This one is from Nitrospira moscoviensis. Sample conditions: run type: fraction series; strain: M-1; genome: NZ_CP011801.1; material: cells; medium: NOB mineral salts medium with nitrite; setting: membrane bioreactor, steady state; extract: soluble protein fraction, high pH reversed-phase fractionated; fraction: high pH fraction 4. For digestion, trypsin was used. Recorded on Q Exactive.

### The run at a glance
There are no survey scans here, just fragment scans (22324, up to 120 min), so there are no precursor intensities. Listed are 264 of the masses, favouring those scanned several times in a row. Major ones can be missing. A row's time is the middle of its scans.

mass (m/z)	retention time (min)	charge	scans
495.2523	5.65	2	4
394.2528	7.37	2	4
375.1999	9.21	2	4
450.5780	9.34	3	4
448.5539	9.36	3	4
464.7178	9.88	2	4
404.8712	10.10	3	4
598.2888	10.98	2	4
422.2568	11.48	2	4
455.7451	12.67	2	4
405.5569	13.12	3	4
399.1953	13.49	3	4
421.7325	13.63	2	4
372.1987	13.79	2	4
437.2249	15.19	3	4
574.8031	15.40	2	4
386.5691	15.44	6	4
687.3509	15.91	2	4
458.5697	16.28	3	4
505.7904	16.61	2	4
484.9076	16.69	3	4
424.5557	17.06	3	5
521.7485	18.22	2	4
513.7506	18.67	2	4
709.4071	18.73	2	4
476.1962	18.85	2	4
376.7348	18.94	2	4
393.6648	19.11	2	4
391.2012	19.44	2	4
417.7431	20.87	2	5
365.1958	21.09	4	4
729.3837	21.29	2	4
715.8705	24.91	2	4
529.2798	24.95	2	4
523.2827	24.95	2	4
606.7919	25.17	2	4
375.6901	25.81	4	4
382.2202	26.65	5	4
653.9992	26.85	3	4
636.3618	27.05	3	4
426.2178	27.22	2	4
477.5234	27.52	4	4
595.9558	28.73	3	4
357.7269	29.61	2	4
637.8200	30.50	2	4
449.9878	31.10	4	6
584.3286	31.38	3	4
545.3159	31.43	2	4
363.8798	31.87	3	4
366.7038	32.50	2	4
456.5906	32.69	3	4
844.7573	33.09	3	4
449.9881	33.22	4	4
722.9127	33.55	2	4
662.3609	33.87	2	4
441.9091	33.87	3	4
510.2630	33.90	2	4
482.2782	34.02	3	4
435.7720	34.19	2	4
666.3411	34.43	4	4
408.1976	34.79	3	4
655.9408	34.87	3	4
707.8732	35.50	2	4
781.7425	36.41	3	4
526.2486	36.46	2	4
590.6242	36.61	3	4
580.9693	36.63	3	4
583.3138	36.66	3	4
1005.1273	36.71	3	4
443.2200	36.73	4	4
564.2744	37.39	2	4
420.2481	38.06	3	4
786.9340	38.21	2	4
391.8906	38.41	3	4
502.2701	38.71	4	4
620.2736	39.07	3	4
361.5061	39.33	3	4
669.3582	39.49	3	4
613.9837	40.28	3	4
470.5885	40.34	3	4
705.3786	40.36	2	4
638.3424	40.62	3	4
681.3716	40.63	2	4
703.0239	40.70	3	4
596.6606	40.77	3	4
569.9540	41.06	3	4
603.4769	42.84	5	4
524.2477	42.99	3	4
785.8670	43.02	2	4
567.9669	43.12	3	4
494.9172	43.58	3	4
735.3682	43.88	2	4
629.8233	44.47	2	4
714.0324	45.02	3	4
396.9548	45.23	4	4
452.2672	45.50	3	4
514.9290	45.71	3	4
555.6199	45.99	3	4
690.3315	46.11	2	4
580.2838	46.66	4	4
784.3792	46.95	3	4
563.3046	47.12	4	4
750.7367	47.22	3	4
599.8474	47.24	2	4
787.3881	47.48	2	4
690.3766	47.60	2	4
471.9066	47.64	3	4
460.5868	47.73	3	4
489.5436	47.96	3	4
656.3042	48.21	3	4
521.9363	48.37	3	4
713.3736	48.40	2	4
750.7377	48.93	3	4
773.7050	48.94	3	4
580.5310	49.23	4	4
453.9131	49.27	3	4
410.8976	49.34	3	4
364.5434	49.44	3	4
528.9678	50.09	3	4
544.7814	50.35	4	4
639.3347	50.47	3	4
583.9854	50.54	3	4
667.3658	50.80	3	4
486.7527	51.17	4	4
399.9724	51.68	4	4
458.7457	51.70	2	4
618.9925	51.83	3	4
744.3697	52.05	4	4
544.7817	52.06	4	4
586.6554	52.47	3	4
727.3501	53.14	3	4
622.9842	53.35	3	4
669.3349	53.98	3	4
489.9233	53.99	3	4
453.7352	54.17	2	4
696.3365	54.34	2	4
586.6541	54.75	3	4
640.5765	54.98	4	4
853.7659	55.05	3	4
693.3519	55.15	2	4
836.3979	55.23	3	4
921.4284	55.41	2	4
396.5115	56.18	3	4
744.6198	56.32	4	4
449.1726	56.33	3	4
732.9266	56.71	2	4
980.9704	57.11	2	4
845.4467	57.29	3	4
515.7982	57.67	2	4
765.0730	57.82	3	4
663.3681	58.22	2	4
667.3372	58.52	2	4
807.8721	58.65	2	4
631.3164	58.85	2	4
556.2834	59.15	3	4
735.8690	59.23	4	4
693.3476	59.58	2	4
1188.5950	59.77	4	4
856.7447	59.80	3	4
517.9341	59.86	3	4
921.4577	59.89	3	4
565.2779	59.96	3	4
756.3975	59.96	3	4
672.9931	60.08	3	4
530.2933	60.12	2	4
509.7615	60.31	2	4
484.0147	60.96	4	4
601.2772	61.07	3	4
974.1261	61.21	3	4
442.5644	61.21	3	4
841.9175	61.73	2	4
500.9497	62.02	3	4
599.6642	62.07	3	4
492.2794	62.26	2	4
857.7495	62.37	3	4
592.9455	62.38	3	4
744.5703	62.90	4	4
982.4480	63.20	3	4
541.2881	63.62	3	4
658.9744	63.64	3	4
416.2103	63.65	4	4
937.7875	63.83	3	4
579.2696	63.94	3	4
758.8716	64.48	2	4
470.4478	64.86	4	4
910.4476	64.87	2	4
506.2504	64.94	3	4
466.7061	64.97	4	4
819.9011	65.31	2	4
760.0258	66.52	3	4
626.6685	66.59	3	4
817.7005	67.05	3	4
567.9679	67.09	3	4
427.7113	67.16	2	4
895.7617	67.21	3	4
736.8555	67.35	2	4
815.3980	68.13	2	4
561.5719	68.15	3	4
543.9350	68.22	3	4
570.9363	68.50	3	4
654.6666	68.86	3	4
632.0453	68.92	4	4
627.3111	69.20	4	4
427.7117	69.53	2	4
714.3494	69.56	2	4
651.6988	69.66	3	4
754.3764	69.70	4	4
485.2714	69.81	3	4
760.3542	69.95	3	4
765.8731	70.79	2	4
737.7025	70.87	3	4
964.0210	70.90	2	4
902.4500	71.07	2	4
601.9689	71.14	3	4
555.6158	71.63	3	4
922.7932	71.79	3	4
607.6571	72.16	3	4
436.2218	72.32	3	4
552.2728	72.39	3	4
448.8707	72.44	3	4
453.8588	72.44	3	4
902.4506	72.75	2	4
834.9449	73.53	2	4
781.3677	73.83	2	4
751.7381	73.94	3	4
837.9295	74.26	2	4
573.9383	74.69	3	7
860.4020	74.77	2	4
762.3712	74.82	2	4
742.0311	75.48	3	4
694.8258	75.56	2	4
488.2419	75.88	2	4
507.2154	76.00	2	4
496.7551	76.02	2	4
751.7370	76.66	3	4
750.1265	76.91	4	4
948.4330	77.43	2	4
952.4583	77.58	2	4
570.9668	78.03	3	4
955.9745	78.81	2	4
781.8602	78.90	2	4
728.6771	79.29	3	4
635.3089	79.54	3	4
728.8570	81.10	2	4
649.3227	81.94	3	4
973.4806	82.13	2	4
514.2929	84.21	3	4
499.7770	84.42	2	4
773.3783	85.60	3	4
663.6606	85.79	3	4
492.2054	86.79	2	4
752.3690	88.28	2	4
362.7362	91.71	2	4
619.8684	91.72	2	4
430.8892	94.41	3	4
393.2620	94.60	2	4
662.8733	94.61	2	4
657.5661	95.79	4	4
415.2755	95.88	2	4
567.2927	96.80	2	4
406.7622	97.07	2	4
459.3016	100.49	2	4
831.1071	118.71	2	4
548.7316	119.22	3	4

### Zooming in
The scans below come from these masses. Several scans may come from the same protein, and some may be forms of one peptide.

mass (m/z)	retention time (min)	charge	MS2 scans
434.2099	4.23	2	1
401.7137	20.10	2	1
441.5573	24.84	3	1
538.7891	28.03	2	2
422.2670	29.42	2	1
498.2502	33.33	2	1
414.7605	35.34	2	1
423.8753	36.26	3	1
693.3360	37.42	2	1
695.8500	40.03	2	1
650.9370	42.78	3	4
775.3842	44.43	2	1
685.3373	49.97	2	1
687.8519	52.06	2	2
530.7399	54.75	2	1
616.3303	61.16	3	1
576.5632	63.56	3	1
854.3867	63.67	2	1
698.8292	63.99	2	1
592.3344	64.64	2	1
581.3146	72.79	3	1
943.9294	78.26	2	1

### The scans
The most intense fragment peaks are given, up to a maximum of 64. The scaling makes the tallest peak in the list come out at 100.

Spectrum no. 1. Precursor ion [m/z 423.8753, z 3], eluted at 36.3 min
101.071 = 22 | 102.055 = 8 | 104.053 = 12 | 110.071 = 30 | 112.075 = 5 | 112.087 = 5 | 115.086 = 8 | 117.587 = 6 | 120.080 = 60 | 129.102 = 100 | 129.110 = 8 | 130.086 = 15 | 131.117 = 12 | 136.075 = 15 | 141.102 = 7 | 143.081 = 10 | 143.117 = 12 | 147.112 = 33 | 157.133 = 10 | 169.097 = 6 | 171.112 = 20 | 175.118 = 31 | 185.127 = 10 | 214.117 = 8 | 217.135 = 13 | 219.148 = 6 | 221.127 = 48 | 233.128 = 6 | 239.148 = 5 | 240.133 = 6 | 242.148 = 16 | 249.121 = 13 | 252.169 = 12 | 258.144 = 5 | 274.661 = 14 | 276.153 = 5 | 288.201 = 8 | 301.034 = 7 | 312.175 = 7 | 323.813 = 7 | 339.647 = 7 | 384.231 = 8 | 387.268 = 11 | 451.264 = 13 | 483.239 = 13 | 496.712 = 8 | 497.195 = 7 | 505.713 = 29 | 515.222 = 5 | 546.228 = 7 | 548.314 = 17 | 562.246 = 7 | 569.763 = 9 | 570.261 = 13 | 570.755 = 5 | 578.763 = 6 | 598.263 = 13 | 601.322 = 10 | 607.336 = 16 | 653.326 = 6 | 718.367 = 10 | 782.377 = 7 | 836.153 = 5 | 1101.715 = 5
Proposed peptide: LGFLPGDMYEK (99%)
Interpreted peaks:
E immonium: 102.055
M immonium: 104.053
F immonium: 120.080
y1-H2O: 129.102
y1-NH3: 130.086
Y immonium: 136.075
a2: 143.117
y1: 147.112
b2: 171.112
y2-H2O: 258.144
y2: 276.153
y10-H2O++: 569.763
y4: 570.261
y10++: 578.763

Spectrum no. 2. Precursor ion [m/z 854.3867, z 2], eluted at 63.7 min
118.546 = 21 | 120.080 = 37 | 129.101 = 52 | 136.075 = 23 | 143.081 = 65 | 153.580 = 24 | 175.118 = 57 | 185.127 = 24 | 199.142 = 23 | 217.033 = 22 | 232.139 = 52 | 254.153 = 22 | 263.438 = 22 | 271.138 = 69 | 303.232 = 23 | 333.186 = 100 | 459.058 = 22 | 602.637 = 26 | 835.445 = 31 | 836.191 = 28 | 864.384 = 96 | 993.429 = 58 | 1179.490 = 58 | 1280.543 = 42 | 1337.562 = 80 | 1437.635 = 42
Proposed peptide: AAQVGTWEWETDTGR picked at isotope +1 (99%)
Interpreted peaks:
b2: 143.081
y1: 175.118
y2: 232.139
b3: 271.138
y3: 333.186
y7: 864.384
y8: 993.429
y9: 1179.490
y10: 1280.543
y11: 1337.562

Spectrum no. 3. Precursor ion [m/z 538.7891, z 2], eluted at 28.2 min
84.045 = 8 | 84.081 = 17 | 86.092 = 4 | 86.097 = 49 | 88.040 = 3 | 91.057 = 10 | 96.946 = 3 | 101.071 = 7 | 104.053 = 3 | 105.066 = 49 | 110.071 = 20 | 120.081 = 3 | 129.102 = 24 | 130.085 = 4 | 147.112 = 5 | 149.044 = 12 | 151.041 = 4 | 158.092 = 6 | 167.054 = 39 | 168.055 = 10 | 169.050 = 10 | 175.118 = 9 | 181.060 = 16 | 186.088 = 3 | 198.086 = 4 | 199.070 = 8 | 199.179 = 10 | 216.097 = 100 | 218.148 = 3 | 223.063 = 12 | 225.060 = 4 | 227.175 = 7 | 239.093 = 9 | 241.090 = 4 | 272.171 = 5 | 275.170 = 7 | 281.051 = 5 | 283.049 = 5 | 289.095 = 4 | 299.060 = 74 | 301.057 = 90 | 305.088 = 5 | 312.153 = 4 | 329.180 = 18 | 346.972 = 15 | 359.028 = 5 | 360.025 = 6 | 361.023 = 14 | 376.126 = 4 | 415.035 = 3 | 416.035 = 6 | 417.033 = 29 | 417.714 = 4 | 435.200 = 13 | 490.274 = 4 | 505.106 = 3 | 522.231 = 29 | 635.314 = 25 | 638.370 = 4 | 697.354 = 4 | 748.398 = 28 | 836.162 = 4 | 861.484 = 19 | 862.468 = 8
Proposed peptide: SQILISC(+57.02)GAK (99%)
Interpreted peaks:
Q-NH3 immonium: 84.045
K-NH3 immonium: 84.081
L/I immonium: 86.097
Q immonium: 101.071
y1-H2O: 129.102
y1-NH3: 130.085
y1: 147.112
b2-H2O: 198.086
b2-NH3: 199.070
b2: 216.097
y2: 218.148
y3: 275.170
C(+57.02)GA internal: 289.095
SC(+57.02)G internal: 305.088
b3-NH3: 312.153
b3: 329.180
SC(+57.02)GA internal: 376.126
y4: 435.200
y5: 522.231
y6: 635.314
y7: 748.398
y8: 861.484

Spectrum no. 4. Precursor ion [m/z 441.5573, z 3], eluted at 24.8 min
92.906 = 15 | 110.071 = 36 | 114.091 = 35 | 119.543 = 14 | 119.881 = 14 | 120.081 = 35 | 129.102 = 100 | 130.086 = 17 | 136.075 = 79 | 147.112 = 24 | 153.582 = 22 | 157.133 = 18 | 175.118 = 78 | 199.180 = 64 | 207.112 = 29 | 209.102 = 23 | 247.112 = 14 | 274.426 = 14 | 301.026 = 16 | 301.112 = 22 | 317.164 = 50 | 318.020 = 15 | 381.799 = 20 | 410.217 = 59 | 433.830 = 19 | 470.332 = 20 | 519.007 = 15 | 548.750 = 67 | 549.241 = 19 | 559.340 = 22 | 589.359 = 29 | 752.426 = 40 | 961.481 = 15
Proposed peptide: LLYANDAAC(+57.02)RR (90%)
Interpreted peaks:
Y immonium: 136.075
y1: 175.118
a2: 199.180
AND internal: 301.112
y5++: 317.164
y9++: 548.750

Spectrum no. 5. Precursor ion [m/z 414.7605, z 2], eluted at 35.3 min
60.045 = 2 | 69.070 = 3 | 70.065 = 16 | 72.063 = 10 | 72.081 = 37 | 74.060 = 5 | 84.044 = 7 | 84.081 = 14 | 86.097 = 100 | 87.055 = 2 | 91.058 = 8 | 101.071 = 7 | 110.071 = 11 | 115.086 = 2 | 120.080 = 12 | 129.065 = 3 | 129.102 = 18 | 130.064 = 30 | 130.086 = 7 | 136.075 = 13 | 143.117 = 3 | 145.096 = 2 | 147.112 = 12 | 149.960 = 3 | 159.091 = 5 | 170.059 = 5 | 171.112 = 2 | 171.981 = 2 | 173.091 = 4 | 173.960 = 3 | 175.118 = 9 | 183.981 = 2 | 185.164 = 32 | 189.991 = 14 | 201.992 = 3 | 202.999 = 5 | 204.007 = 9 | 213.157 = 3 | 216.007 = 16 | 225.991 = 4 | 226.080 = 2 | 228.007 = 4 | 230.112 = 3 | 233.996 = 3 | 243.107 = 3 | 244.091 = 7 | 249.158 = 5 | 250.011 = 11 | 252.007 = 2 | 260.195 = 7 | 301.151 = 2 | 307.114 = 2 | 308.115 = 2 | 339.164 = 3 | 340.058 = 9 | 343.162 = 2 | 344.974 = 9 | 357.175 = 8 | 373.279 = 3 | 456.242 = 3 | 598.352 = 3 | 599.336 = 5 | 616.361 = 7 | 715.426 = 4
Proposed peptide: LVQDIIK (99%)
Interpreted peaks:
V immonium: 72.081
Q-NH3 immonium: 84.044
K-NH3 immonium: 84.081
L/I immonium: 86.097
Q immonium: 101.071
y1-H2O: 129.102
y1-NH3: 130.086
y1: 147.112
a2: 185.164
b2: 213.157
QD internal: 244.091
y2: 260.195
VQD internal: 343.162
QDI internal: 357.175
y3: 373.279
b4: 456.242
y5-H2O: 598.352
y5-NH3: 599.336
y5: 616.361
y6: 715.426

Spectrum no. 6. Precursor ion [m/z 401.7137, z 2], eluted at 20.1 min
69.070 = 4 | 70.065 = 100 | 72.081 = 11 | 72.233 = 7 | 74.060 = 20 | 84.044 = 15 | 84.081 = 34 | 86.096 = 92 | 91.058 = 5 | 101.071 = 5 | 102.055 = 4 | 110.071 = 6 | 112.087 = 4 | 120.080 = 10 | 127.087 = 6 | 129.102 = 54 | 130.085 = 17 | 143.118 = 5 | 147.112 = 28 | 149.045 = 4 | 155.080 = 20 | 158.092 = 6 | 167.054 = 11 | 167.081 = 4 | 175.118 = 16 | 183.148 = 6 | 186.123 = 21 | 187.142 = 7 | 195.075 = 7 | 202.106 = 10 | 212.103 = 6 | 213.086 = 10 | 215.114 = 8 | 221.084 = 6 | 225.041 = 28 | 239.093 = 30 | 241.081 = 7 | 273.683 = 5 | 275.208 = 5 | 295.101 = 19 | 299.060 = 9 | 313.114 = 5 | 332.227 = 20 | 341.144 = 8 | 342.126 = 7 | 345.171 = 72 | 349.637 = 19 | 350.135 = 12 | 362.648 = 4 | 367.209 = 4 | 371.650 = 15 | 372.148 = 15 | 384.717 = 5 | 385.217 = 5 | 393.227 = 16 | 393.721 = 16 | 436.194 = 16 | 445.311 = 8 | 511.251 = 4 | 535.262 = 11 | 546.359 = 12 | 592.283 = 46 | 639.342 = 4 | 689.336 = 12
Proposed peptide: IPGVTC(+57.02)R (99%)
Interpreted peaks:
P immonium: 70.065
V immonium: 72.081
T immonium: 74.060
L/I immonium: 86.096
R-NH3 immonium: 112.087
y1-NH3: 158.092
y1: 175.118
a2: 183.148
y6++: 345.171
y3: 436.194
y4: 535.262
y5: 592.283
y6: 689.336

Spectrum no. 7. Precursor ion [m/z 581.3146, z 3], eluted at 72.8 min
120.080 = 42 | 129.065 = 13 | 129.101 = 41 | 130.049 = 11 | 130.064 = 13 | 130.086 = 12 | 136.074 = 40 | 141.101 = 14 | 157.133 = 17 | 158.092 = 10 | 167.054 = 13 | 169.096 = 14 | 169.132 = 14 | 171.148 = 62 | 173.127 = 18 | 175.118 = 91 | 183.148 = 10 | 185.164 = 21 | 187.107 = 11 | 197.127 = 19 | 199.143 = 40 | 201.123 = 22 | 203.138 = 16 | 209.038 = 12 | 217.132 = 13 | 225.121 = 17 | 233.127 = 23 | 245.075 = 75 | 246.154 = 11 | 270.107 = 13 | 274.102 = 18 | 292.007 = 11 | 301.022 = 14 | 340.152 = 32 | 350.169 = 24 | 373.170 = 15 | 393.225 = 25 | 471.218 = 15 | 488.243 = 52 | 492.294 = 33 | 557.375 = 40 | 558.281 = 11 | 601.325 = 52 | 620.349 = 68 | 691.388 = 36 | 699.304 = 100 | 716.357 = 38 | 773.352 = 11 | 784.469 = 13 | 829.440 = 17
Proposed peptide: VVVTGDITQIDLPTDR (90%)
Interpreted peaks:
y1-NH3: 158.092
a2: 171.148
y1: 175.118
b2: 199.143
TGD internal: 274.102
y6-NH3++: 350.169
VTGD internal: 373.170
y4-NH3: 471.218
y4: 488.243
y5: 601.325
y6: 716.357
y7: 829.440

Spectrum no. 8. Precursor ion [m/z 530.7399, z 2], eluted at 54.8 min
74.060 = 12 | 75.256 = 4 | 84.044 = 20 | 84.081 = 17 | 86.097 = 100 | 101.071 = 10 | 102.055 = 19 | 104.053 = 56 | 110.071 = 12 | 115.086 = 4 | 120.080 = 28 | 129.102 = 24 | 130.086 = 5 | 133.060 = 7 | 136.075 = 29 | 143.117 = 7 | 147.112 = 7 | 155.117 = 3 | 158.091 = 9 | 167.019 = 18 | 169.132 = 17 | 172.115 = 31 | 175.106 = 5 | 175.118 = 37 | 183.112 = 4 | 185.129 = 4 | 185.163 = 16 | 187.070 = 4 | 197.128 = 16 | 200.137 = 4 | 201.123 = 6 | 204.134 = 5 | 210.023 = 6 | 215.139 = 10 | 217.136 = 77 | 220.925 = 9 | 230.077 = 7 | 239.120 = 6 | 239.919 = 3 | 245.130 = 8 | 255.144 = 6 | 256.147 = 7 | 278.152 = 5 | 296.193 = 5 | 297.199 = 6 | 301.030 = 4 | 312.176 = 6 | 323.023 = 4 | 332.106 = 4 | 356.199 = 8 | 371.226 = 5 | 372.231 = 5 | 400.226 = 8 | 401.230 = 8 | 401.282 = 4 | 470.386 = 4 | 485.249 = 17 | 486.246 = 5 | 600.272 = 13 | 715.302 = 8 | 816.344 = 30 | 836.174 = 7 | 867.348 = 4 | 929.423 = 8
Proposed peptide: MLTDDFYR (99%)
Interpreted peaks:
T immonium: 74.060
L/I immonium: 86.097
M immonium: 104.053
F immonium: 120.080
Y immonium: 136.075
y1-NH3: 158.091
y1: 175.118
LT-H2O internal: 197.128
LT internal: 215.139
a2: 217.136
b2: 245.130
TDD internal: 332.106
y3: 485.249
y4: 600.272
y5: 715.302
y6: 816.344
y7: 929.423

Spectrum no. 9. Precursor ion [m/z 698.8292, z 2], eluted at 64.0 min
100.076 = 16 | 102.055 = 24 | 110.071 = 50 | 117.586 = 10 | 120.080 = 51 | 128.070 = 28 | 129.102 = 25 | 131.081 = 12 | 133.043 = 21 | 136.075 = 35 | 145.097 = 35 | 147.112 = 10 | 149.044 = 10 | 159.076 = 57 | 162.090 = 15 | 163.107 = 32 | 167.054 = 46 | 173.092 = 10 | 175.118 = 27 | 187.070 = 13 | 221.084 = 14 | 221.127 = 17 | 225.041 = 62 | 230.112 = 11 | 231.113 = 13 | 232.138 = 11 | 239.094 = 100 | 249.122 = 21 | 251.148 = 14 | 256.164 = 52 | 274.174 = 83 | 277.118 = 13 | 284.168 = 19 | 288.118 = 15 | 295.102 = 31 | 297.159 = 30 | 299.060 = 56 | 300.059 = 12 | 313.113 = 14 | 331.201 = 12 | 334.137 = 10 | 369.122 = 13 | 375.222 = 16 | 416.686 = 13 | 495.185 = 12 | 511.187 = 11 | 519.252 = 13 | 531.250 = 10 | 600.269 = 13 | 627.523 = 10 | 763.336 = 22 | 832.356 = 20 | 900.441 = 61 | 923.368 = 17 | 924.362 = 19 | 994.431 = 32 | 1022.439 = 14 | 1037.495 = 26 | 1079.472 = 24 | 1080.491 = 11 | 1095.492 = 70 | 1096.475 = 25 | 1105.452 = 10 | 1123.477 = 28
Proposed peptide: unidentified

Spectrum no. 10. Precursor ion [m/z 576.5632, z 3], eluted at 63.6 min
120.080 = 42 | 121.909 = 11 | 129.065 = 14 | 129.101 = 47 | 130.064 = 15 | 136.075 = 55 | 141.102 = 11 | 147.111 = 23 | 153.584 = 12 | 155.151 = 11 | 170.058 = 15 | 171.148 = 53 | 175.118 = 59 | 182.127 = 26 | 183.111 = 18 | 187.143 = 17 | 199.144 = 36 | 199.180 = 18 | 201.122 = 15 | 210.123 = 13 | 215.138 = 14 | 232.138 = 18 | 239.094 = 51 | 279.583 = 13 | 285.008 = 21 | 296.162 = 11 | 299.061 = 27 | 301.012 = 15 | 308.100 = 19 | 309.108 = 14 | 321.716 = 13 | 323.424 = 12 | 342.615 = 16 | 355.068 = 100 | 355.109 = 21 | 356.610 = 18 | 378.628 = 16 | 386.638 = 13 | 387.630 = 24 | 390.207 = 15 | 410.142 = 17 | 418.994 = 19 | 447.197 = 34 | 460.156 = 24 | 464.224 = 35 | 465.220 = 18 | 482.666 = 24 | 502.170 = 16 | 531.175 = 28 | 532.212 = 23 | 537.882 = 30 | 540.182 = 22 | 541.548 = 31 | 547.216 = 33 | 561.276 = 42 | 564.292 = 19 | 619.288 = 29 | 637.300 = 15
Proposed peptide: not identified

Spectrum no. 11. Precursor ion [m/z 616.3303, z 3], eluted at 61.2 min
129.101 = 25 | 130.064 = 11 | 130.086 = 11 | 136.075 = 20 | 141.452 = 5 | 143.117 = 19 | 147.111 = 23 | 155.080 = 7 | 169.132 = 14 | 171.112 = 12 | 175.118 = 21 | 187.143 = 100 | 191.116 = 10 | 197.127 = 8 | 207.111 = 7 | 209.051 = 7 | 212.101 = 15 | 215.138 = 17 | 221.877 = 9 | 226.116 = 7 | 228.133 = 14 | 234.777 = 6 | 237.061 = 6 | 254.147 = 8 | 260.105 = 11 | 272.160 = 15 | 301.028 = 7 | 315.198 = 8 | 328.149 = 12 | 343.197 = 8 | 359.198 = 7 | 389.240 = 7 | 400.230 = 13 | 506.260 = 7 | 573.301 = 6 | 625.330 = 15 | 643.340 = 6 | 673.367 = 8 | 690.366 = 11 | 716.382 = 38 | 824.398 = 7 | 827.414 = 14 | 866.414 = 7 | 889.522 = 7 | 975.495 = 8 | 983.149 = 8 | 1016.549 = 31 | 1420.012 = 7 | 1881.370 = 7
Proposed peptide: no peptide assigned

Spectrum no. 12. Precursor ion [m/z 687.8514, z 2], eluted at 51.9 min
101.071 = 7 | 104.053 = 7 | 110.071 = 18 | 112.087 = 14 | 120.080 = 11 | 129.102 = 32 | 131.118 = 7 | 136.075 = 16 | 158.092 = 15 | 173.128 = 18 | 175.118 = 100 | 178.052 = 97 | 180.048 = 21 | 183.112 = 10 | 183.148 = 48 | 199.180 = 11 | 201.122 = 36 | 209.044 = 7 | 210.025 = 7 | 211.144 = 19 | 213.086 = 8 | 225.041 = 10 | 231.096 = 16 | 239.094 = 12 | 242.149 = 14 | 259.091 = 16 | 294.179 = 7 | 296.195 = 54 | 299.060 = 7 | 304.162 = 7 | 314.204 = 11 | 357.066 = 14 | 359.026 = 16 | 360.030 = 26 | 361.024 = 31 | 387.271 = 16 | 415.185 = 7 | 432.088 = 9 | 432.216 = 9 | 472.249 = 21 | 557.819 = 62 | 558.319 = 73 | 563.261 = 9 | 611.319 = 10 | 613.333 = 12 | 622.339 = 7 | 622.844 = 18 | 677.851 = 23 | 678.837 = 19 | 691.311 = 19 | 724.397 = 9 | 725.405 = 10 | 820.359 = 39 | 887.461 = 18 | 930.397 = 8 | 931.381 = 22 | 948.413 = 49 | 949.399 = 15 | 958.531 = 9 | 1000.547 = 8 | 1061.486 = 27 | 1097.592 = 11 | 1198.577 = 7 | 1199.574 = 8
Proposed peptide: LSLLQEQMQER (99%)
Interpreted peaks:
Q immonium: 101.071
M immonium: 104.053
R-NH3 immonium: 112.087
y1-NH3: 158.092
a2: 173.128
y1: 175.118
b2-H2O: 183.112
b2: 201.122
b3-H2O: 296.195
y2: 304.162
b3: 314.204
y3-NH3: 415.185
y3: 432.216
y4: 563.261
precursor-H2O++: 678.837
y5: 691.311
y6: 820.359
y7-H2O: 930.397
y7-NH3: 931.381
y7: 948.413
y8: 1061.486

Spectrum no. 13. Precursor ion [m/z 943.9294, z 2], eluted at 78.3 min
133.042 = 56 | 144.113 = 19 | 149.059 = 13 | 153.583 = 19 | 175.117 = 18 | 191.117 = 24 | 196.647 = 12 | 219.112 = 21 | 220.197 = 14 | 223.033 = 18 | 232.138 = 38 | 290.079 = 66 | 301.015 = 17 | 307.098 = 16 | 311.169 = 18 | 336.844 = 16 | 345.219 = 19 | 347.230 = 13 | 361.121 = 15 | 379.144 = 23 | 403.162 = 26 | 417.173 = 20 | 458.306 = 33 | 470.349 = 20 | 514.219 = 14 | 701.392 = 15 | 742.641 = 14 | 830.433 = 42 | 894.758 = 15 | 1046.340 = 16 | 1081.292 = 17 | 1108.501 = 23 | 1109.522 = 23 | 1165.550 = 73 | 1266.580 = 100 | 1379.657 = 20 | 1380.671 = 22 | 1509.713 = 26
Proposed peptide: AFC(+57.02)ELTGYDEQDLIGR (99%)
Interpreted peaks:
C(cam) immonium: 133.042
y1: 175.117
a2: 191.117
b2: 219.112
y2: 232.138
C(+57.02)E internal: 290.079
y3: 345.219
b3: 379.144
C(+57.02)EL internal: 403.162
y4: 458.306
y6: 701.392
y7: 830.433
y9: 1108.501
y10: 1165.550
y11: 1266.580
y12: 1379.657
y12 iso1: 1380.671

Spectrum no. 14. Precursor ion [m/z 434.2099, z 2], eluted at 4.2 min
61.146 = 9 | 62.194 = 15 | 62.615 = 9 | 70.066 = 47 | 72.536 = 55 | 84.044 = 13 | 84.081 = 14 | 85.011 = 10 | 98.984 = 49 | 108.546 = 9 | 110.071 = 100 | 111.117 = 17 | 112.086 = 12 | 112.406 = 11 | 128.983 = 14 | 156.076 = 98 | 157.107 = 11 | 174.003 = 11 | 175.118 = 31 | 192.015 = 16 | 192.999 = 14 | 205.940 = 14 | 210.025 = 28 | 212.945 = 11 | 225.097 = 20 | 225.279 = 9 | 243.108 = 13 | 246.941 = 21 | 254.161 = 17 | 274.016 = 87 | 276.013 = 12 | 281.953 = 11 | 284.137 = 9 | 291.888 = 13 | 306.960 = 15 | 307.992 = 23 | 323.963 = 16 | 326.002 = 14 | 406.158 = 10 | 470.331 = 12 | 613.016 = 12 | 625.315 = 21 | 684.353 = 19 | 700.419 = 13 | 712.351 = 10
Proposed peptide: RPWGQSH (85%)
Interpreted peaks:
P immonium: 70.066
Q-NH3 immonium: 84.044
H immonium: 110.071
R-NH3 immonium: 112.086
y1: 156.076
y2-H2O: 225.097
y2: 243.108
b2: 254.161
b5: 625.315
a6: 684.353
b6: 712.351

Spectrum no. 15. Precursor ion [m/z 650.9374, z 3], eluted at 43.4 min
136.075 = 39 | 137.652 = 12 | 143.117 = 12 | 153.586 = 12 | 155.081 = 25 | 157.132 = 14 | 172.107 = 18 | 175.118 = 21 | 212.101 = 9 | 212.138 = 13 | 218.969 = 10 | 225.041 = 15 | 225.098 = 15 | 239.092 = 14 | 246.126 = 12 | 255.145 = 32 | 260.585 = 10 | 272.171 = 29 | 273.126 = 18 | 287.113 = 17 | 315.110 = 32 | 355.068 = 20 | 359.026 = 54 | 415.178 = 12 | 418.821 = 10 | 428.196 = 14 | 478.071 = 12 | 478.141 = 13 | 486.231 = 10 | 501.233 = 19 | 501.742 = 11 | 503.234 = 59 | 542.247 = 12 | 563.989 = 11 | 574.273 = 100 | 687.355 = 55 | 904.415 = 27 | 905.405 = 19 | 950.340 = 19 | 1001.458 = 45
Proposed peptide: unidentified

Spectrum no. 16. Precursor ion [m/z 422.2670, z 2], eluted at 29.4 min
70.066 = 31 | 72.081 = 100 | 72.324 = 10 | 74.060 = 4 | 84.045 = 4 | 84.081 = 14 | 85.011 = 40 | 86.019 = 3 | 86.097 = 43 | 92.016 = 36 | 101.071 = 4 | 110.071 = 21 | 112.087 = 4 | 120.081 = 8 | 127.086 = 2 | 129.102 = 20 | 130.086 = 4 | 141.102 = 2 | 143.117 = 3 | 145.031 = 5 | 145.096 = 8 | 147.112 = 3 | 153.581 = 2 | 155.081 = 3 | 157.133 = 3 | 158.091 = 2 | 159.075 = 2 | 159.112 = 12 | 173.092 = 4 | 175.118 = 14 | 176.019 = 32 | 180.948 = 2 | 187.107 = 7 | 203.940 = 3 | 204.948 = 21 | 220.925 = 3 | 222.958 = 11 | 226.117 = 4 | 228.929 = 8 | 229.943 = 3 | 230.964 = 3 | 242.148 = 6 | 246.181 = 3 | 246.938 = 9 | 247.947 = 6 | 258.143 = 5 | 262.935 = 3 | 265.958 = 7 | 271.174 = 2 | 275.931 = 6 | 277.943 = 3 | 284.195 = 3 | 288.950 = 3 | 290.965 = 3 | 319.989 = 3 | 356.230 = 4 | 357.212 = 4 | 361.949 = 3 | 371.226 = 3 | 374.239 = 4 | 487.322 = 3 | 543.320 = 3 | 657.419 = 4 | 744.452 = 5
Proposed peptide: VSGLIQVK (99%)
Interpreted peaks:
V immonium: 72.081
Q-NH3 immonium: 84.045
K-NH3 immonium: 84.081
L/I immonium: 86.097
Q immonium: 101.071
y1-H2O: 129.102
y1-NH3: 130.086
y1: 147.112
a2: 159.112
b2: 187.107
b3-H2O: 226.117
y2: 246.181
SGL internal: 258.143
GLI internal: 284.195
y3-H2O: 356.230
b4: 357.212
SGLI internal: 371.226
y3: 374.239
y4: 487.322
y7: 744.452

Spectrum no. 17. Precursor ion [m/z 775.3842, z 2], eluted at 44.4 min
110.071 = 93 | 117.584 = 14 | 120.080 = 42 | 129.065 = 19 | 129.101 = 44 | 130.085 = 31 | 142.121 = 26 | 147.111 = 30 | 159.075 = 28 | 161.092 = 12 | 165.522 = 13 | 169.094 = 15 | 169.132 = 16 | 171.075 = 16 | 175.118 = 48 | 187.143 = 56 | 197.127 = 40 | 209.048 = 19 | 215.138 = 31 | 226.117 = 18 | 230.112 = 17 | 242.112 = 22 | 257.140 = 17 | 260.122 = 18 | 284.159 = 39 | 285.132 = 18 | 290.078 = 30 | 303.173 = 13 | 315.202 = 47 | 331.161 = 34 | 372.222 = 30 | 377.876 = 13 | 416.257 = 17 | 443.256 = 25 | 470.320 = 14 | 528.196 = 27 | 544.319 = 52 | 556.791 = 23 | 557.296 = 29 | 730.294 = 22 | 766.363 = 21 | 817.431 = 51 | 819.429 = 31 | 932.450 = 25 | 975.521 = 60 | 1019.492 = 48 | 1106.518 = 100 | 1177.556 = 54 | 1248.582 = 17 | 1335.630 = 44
Proposed peptide: ITSAASSDC(+57.02)LGALQR (99%)
Interpreted peaks:
GA internal: 129.065
SA internal: 159.075
y1: 175.118
a2: 187.143
b2-H2O: 197.127
b2: 215.138
SAA internal: 230.112
TSA-H2O internal: 242.112
TSA internal: 260.122
b3-H2O: 284.159
y2: 303.173
TSAA internal: 331.161
y3: 416.257
y5: 544.319
precursor-H2O++: 766.363
y7: 817.431
y8: 932.450
y9: 1019.492
y10: 1106.518
y11: 1177.556
y12: 1248.582
y13: 1335.630
Probable co-eluting peptide: EC(+57.02)FHGVAFSAAGPAK [z=2] - y1 147.111, b2 290.078, y3 315.202, y4 372.222, y5 443.256, b6 730.294, y9 819.429, y11 975.521

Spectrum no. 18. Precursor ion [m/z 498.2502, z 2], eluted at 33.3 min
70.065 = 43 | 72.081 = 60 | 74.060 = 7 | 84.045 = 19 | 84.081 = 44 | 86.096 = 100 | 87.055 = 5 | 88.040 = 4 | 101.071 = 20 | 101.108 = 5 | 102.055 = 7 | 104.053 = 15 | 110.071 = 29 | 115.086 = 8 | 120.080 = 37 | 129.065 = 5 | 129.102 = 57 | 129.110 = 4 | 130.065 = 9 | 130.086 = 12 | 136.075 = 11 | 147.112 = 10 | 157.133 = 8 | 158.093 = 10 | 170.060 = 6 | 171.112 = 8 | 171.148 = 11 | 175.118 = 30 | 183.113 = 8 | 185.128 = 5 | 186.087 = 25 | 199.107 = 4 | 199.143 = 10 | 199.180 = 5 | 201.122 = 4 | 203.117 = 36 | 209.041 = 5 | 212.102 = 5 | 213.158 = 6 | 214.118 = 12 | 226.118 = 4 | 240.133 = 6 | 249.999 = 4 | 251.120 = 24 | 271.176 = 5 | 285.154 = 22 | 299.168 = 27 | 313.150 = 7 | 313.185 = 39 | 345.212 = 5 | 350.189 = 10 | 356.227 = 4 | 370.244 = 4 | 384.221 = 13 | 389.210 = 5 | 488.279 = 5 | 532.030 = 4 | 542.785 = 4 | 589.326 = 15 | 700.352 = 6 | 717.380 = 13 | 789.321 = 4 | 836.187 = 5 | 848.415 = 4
Proposed peptide: FMQTVVDR (99%)
Interpreted peaks:
V immonium: 72.081
T immonium: 74.060
Q-NH3 immonium: 84.045
D immonium: 88.040
Q immonium: 101.071
M immonium: 104.053
F immonium: 120.080
y1-NH3: 158.093
y1: 175.118
a2: 251.120
y6-H2O++: 350.189
y3: 389.210
y4: 488.279
y5: 589.326
y6-NH3: 700.352
y6: 717.380
y7: 848.415

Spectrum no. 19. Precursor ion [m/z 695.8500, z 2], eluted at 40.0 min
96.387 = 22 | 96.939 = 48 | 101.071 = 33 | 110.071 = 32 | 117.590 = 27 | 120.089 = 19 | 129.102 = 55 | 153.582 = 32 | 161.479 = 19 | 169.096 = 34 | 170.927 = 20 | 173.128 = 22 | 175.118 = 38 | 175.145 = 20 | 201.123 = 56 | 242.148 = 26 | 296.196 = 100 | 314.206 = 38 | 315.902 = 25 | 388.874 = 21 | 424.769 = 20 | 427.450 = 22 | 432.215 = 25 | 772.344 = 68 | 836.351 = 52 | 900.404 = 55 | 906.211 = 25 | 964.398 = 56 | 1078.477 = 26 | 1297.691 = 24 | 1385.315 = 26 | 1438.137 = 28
Against scan 12, the neutral mass is about 16.00 Da heavier. Recurring here: scan 12's b2, b3, y1 and y3. Moved by the same mass: scan 12's y6 to 836.351, y7 to 964.398.
Proposed peptide: LSLLQEQM(+15.99)QER (99%)
Interpreted peaks:
Q immonium: 101.071
a2: 173.128
y1: 175.118
b2: 201.123
b3-H2O: 296.196
b3: 314.206
y3: 432.215
y6: 836.351
y7: 964.398

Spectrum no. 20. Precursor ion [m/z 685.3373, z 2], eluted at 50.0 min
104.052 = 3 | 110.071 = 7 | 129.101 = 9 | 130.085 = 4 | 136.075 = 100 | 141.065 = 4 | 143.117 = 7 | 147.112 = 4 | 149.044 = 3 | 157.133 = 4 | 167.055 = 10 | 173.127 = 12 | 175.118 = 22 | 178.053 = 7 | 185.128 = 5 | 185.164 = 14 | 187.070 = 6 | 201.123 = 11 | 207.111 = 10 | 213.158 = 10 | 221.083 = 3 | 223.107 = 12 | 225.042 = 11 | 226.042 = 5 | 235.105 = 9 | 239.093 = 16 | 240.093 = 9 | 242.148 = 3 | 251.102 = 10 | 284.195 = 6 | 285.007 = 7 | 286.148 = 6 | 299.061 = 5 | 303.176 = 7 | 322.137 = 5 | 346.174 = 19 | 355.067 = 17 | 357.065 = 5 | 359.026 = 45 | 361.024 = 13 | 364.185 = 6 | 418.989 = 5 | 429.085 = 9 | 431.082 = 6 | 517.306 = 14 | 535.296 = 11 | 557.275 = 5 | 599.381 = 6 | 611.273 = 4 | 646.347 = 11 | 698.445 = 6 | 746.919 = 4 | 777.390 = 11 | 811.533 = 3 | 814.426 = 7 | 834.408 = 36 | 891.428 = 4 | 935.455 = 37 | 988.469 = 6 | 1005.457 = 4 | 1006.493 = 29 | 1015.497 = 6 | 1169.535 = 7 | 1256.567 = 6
Proposed peptide: LSYATGMETIQR (99%)
Interpreted peaks:
M immonium: 104.052
Y immonium: 136.075
a2: 173.127
y1: 175.118
b2: 201.123
YA-CO internal: 207.111
SY-CO internal: 223.107
YA internal: 235.105
IQ internal: 242.148
SY internal: 251.102
y2-NH3: 286.148
y2: 303.176
SYA internal: 322.137
b3-H2O: 346.174
b3: 364.185
y4: 517.306
y5: 646.347
y6: 777.390
y7: 834.408
y8: 935.455
y9: 1006.493

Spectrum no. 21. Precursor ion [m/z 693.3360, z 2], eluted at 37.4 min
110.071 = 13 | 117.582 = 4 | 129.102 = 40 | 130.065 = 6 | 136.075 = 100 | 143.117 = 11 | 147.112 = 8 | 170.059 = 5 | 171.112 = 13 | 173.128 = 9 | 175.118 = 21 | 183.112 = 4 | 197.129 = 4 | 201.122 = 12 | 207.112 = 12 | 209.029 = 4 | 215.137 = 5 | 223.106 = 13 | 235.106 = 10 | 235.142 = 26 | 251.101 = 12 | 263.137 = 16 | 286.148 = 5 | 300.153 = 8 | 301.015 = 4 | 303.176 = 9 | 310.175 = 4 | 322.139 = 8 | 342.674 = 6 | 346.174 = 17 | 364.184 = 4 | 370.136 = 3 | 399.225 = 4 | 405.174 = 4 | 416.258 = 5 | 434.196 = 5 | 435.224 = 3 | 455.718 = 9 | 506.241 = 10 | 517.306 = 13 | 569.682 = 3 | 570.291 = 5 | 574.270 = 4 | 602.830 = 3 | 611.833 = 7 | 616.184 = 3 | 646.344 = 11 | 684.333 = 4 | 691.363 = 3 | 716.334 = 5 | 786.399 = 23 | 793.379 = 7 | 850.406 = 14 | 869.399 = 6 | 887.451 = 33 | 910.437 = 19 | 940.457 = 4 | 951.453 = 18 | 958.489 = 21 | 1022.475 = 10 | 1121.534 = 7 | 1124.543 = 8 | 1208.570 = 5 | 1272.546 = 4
Relative to scan 20, the neutral mass is about 16.00 Da heavier. Shared peaks include scan 20's b2, b3, y1, y2, y4 and y5. Moved by the same mass: that scan's y6 to 793.379, y7 to 850.406, y8 to 951.453, y9 to 1022.475.
Proposed peptide: LSYATGM(+15.99)ETIQR (99%)
Interpreted peaks:
Y immonium: 136.075
a2: 173.128
y1: 175.118
b2-H2O: 183.112
b2: 201.122
y2-NH3: 286.148
y2: 303.176
SYA internal: 322.139
b3-H2O: 346.174
b3: 364.184
y3: 416.258
b4: 435.224
y4: 517.306
y5: 646.344
precursor-H2O++: 684.333
y6: 793.379
y7: 850.406
y8-CH4SO: 887.451
y8: 951.453
y9-CH4SO: 958.489
y9: 1022.475

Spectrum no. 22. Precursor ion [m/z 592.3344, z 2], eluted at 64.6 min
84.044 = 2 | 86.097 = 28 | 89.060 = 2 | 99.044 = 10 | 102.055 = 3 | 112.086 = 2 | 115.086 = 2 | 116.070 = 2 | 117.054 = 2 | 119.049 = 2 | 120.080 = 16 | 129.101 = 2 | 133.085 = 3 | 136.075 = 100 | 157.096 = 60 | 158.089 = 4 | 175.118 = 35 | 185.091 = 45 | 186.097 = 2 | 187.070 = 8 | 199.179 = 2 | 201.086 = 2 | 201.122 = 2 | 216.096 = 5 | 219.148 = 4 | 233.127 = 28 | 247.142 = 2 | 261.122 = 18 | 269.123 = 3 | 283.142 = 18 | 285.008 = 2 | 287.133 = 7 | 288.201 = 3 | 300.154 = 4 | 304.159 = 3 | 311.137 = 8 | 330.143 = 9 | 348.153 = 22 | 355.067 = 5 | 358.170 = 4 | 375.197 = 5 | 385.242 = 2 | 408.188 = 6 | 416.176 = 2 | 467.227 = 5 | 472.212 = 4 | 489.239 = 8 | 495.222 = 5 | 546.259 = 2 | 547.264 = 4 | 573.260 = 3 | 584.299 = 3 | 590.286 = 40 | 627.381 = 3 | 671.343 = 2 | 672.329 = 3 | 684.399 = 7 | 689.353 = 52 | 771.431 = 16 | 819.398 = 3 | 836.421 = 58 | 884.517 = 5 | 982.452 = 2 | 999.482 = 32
Proposed peptide: EGLISGPIELR (99%)
Interpreted peaks:
E-H2O immonium: 84.044
L/I immonium: 86.097
a1: 102.055
R-NH3 immonium: 112.086
y1-NH3: 158.089
y1: 175.118
b2: 187.070
y2: 288.201
b3: 300.154
y5: 627.381
y6: 684.399
y7: 771.431
y8: 884.517

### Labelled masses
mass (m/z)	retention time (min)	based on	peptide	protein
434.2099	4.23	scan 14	RPWGQSH	ybeZ
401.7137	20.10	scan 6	IPGVTC(+57.02)R	aspC
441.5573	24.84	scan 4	LLYANDAAC(+57.02)RR	histidine kinase (A0A0K2G7X2)
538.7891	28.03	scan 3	SQILISC(+57.02)GAK	aspC
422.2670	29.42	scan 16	VSGLIQVK	ybeZ
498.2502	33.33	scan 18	FMQTVVDR	histidine kinase (A0A0K2G7X2)
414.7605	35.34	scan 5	LVQDIIK	ybeZ
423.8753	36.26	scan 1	LGFLPGDMYEK	ybeZ
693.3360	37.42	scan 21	LSYATGM(+15.99)ETIQR	aspC
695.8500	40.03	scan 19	LSLLQEQM(+15.99)QER	histidine kinase (A0A0K2G7X2)
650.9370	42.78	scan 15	not assigned	-
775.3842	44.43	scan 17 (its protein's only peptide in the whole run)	ITSAASSDC(+57.02)LGALQR	Transcriptional regulator (A0A0K2GH03) (rests on one peptide)
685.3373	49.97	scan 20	LSYATGMETIQR	aspC
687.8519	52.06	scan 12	LSLLQEQMQER	histidine kinase (A0A0K2G7X2)
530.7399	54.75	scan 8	MLTDDFYR	histidine kinase (A0A0K2G7X2)
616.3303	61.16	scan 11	not assigned	-
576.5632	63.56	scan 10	not assigned	-
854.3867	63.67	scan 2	AAQVGTWEWETDTGR picked at isotope +1	histidine kinase (A0A0K2G7X2)
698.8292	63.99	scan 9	not assigned	-
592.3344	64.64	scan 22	EGLISGPIELR	histidine kinase (A0A0K2G7X2)
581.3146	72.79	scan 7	VVVTGDITQIDLPTDR	ybeZ
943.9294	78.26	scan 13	AFC(+57.02)ELTGYDEQDLIGR	histidine kinase (A0A0K2G7X2)

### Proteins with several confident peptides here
- Scans 1, 5, 7, 14 and 16: 5 peptides of PhoH-like protein (ybeZ, A0A0K2GJL4). These scans cover residues 177-187, 261-284, 308-314 and 353-359 of its 359 residues.
- Scans 2, 4, 8, 12, 13, 18, 19 and 22: 7 peptides of histidine kinase (NITMOv2_0513, A0A0K2G7X2). These scans cover residues 47-61, 165-175, 389-399, 446-453, 467-477, 596-611 and 627-634 of its 889 residues.
- Scans 3, 6, 20 and 21: 3 peptides of Aminotransferase (aspC, A0A0K2GBZ8). These scans cover residues 91-100, 310-316 and 373-384 of its 398 residues.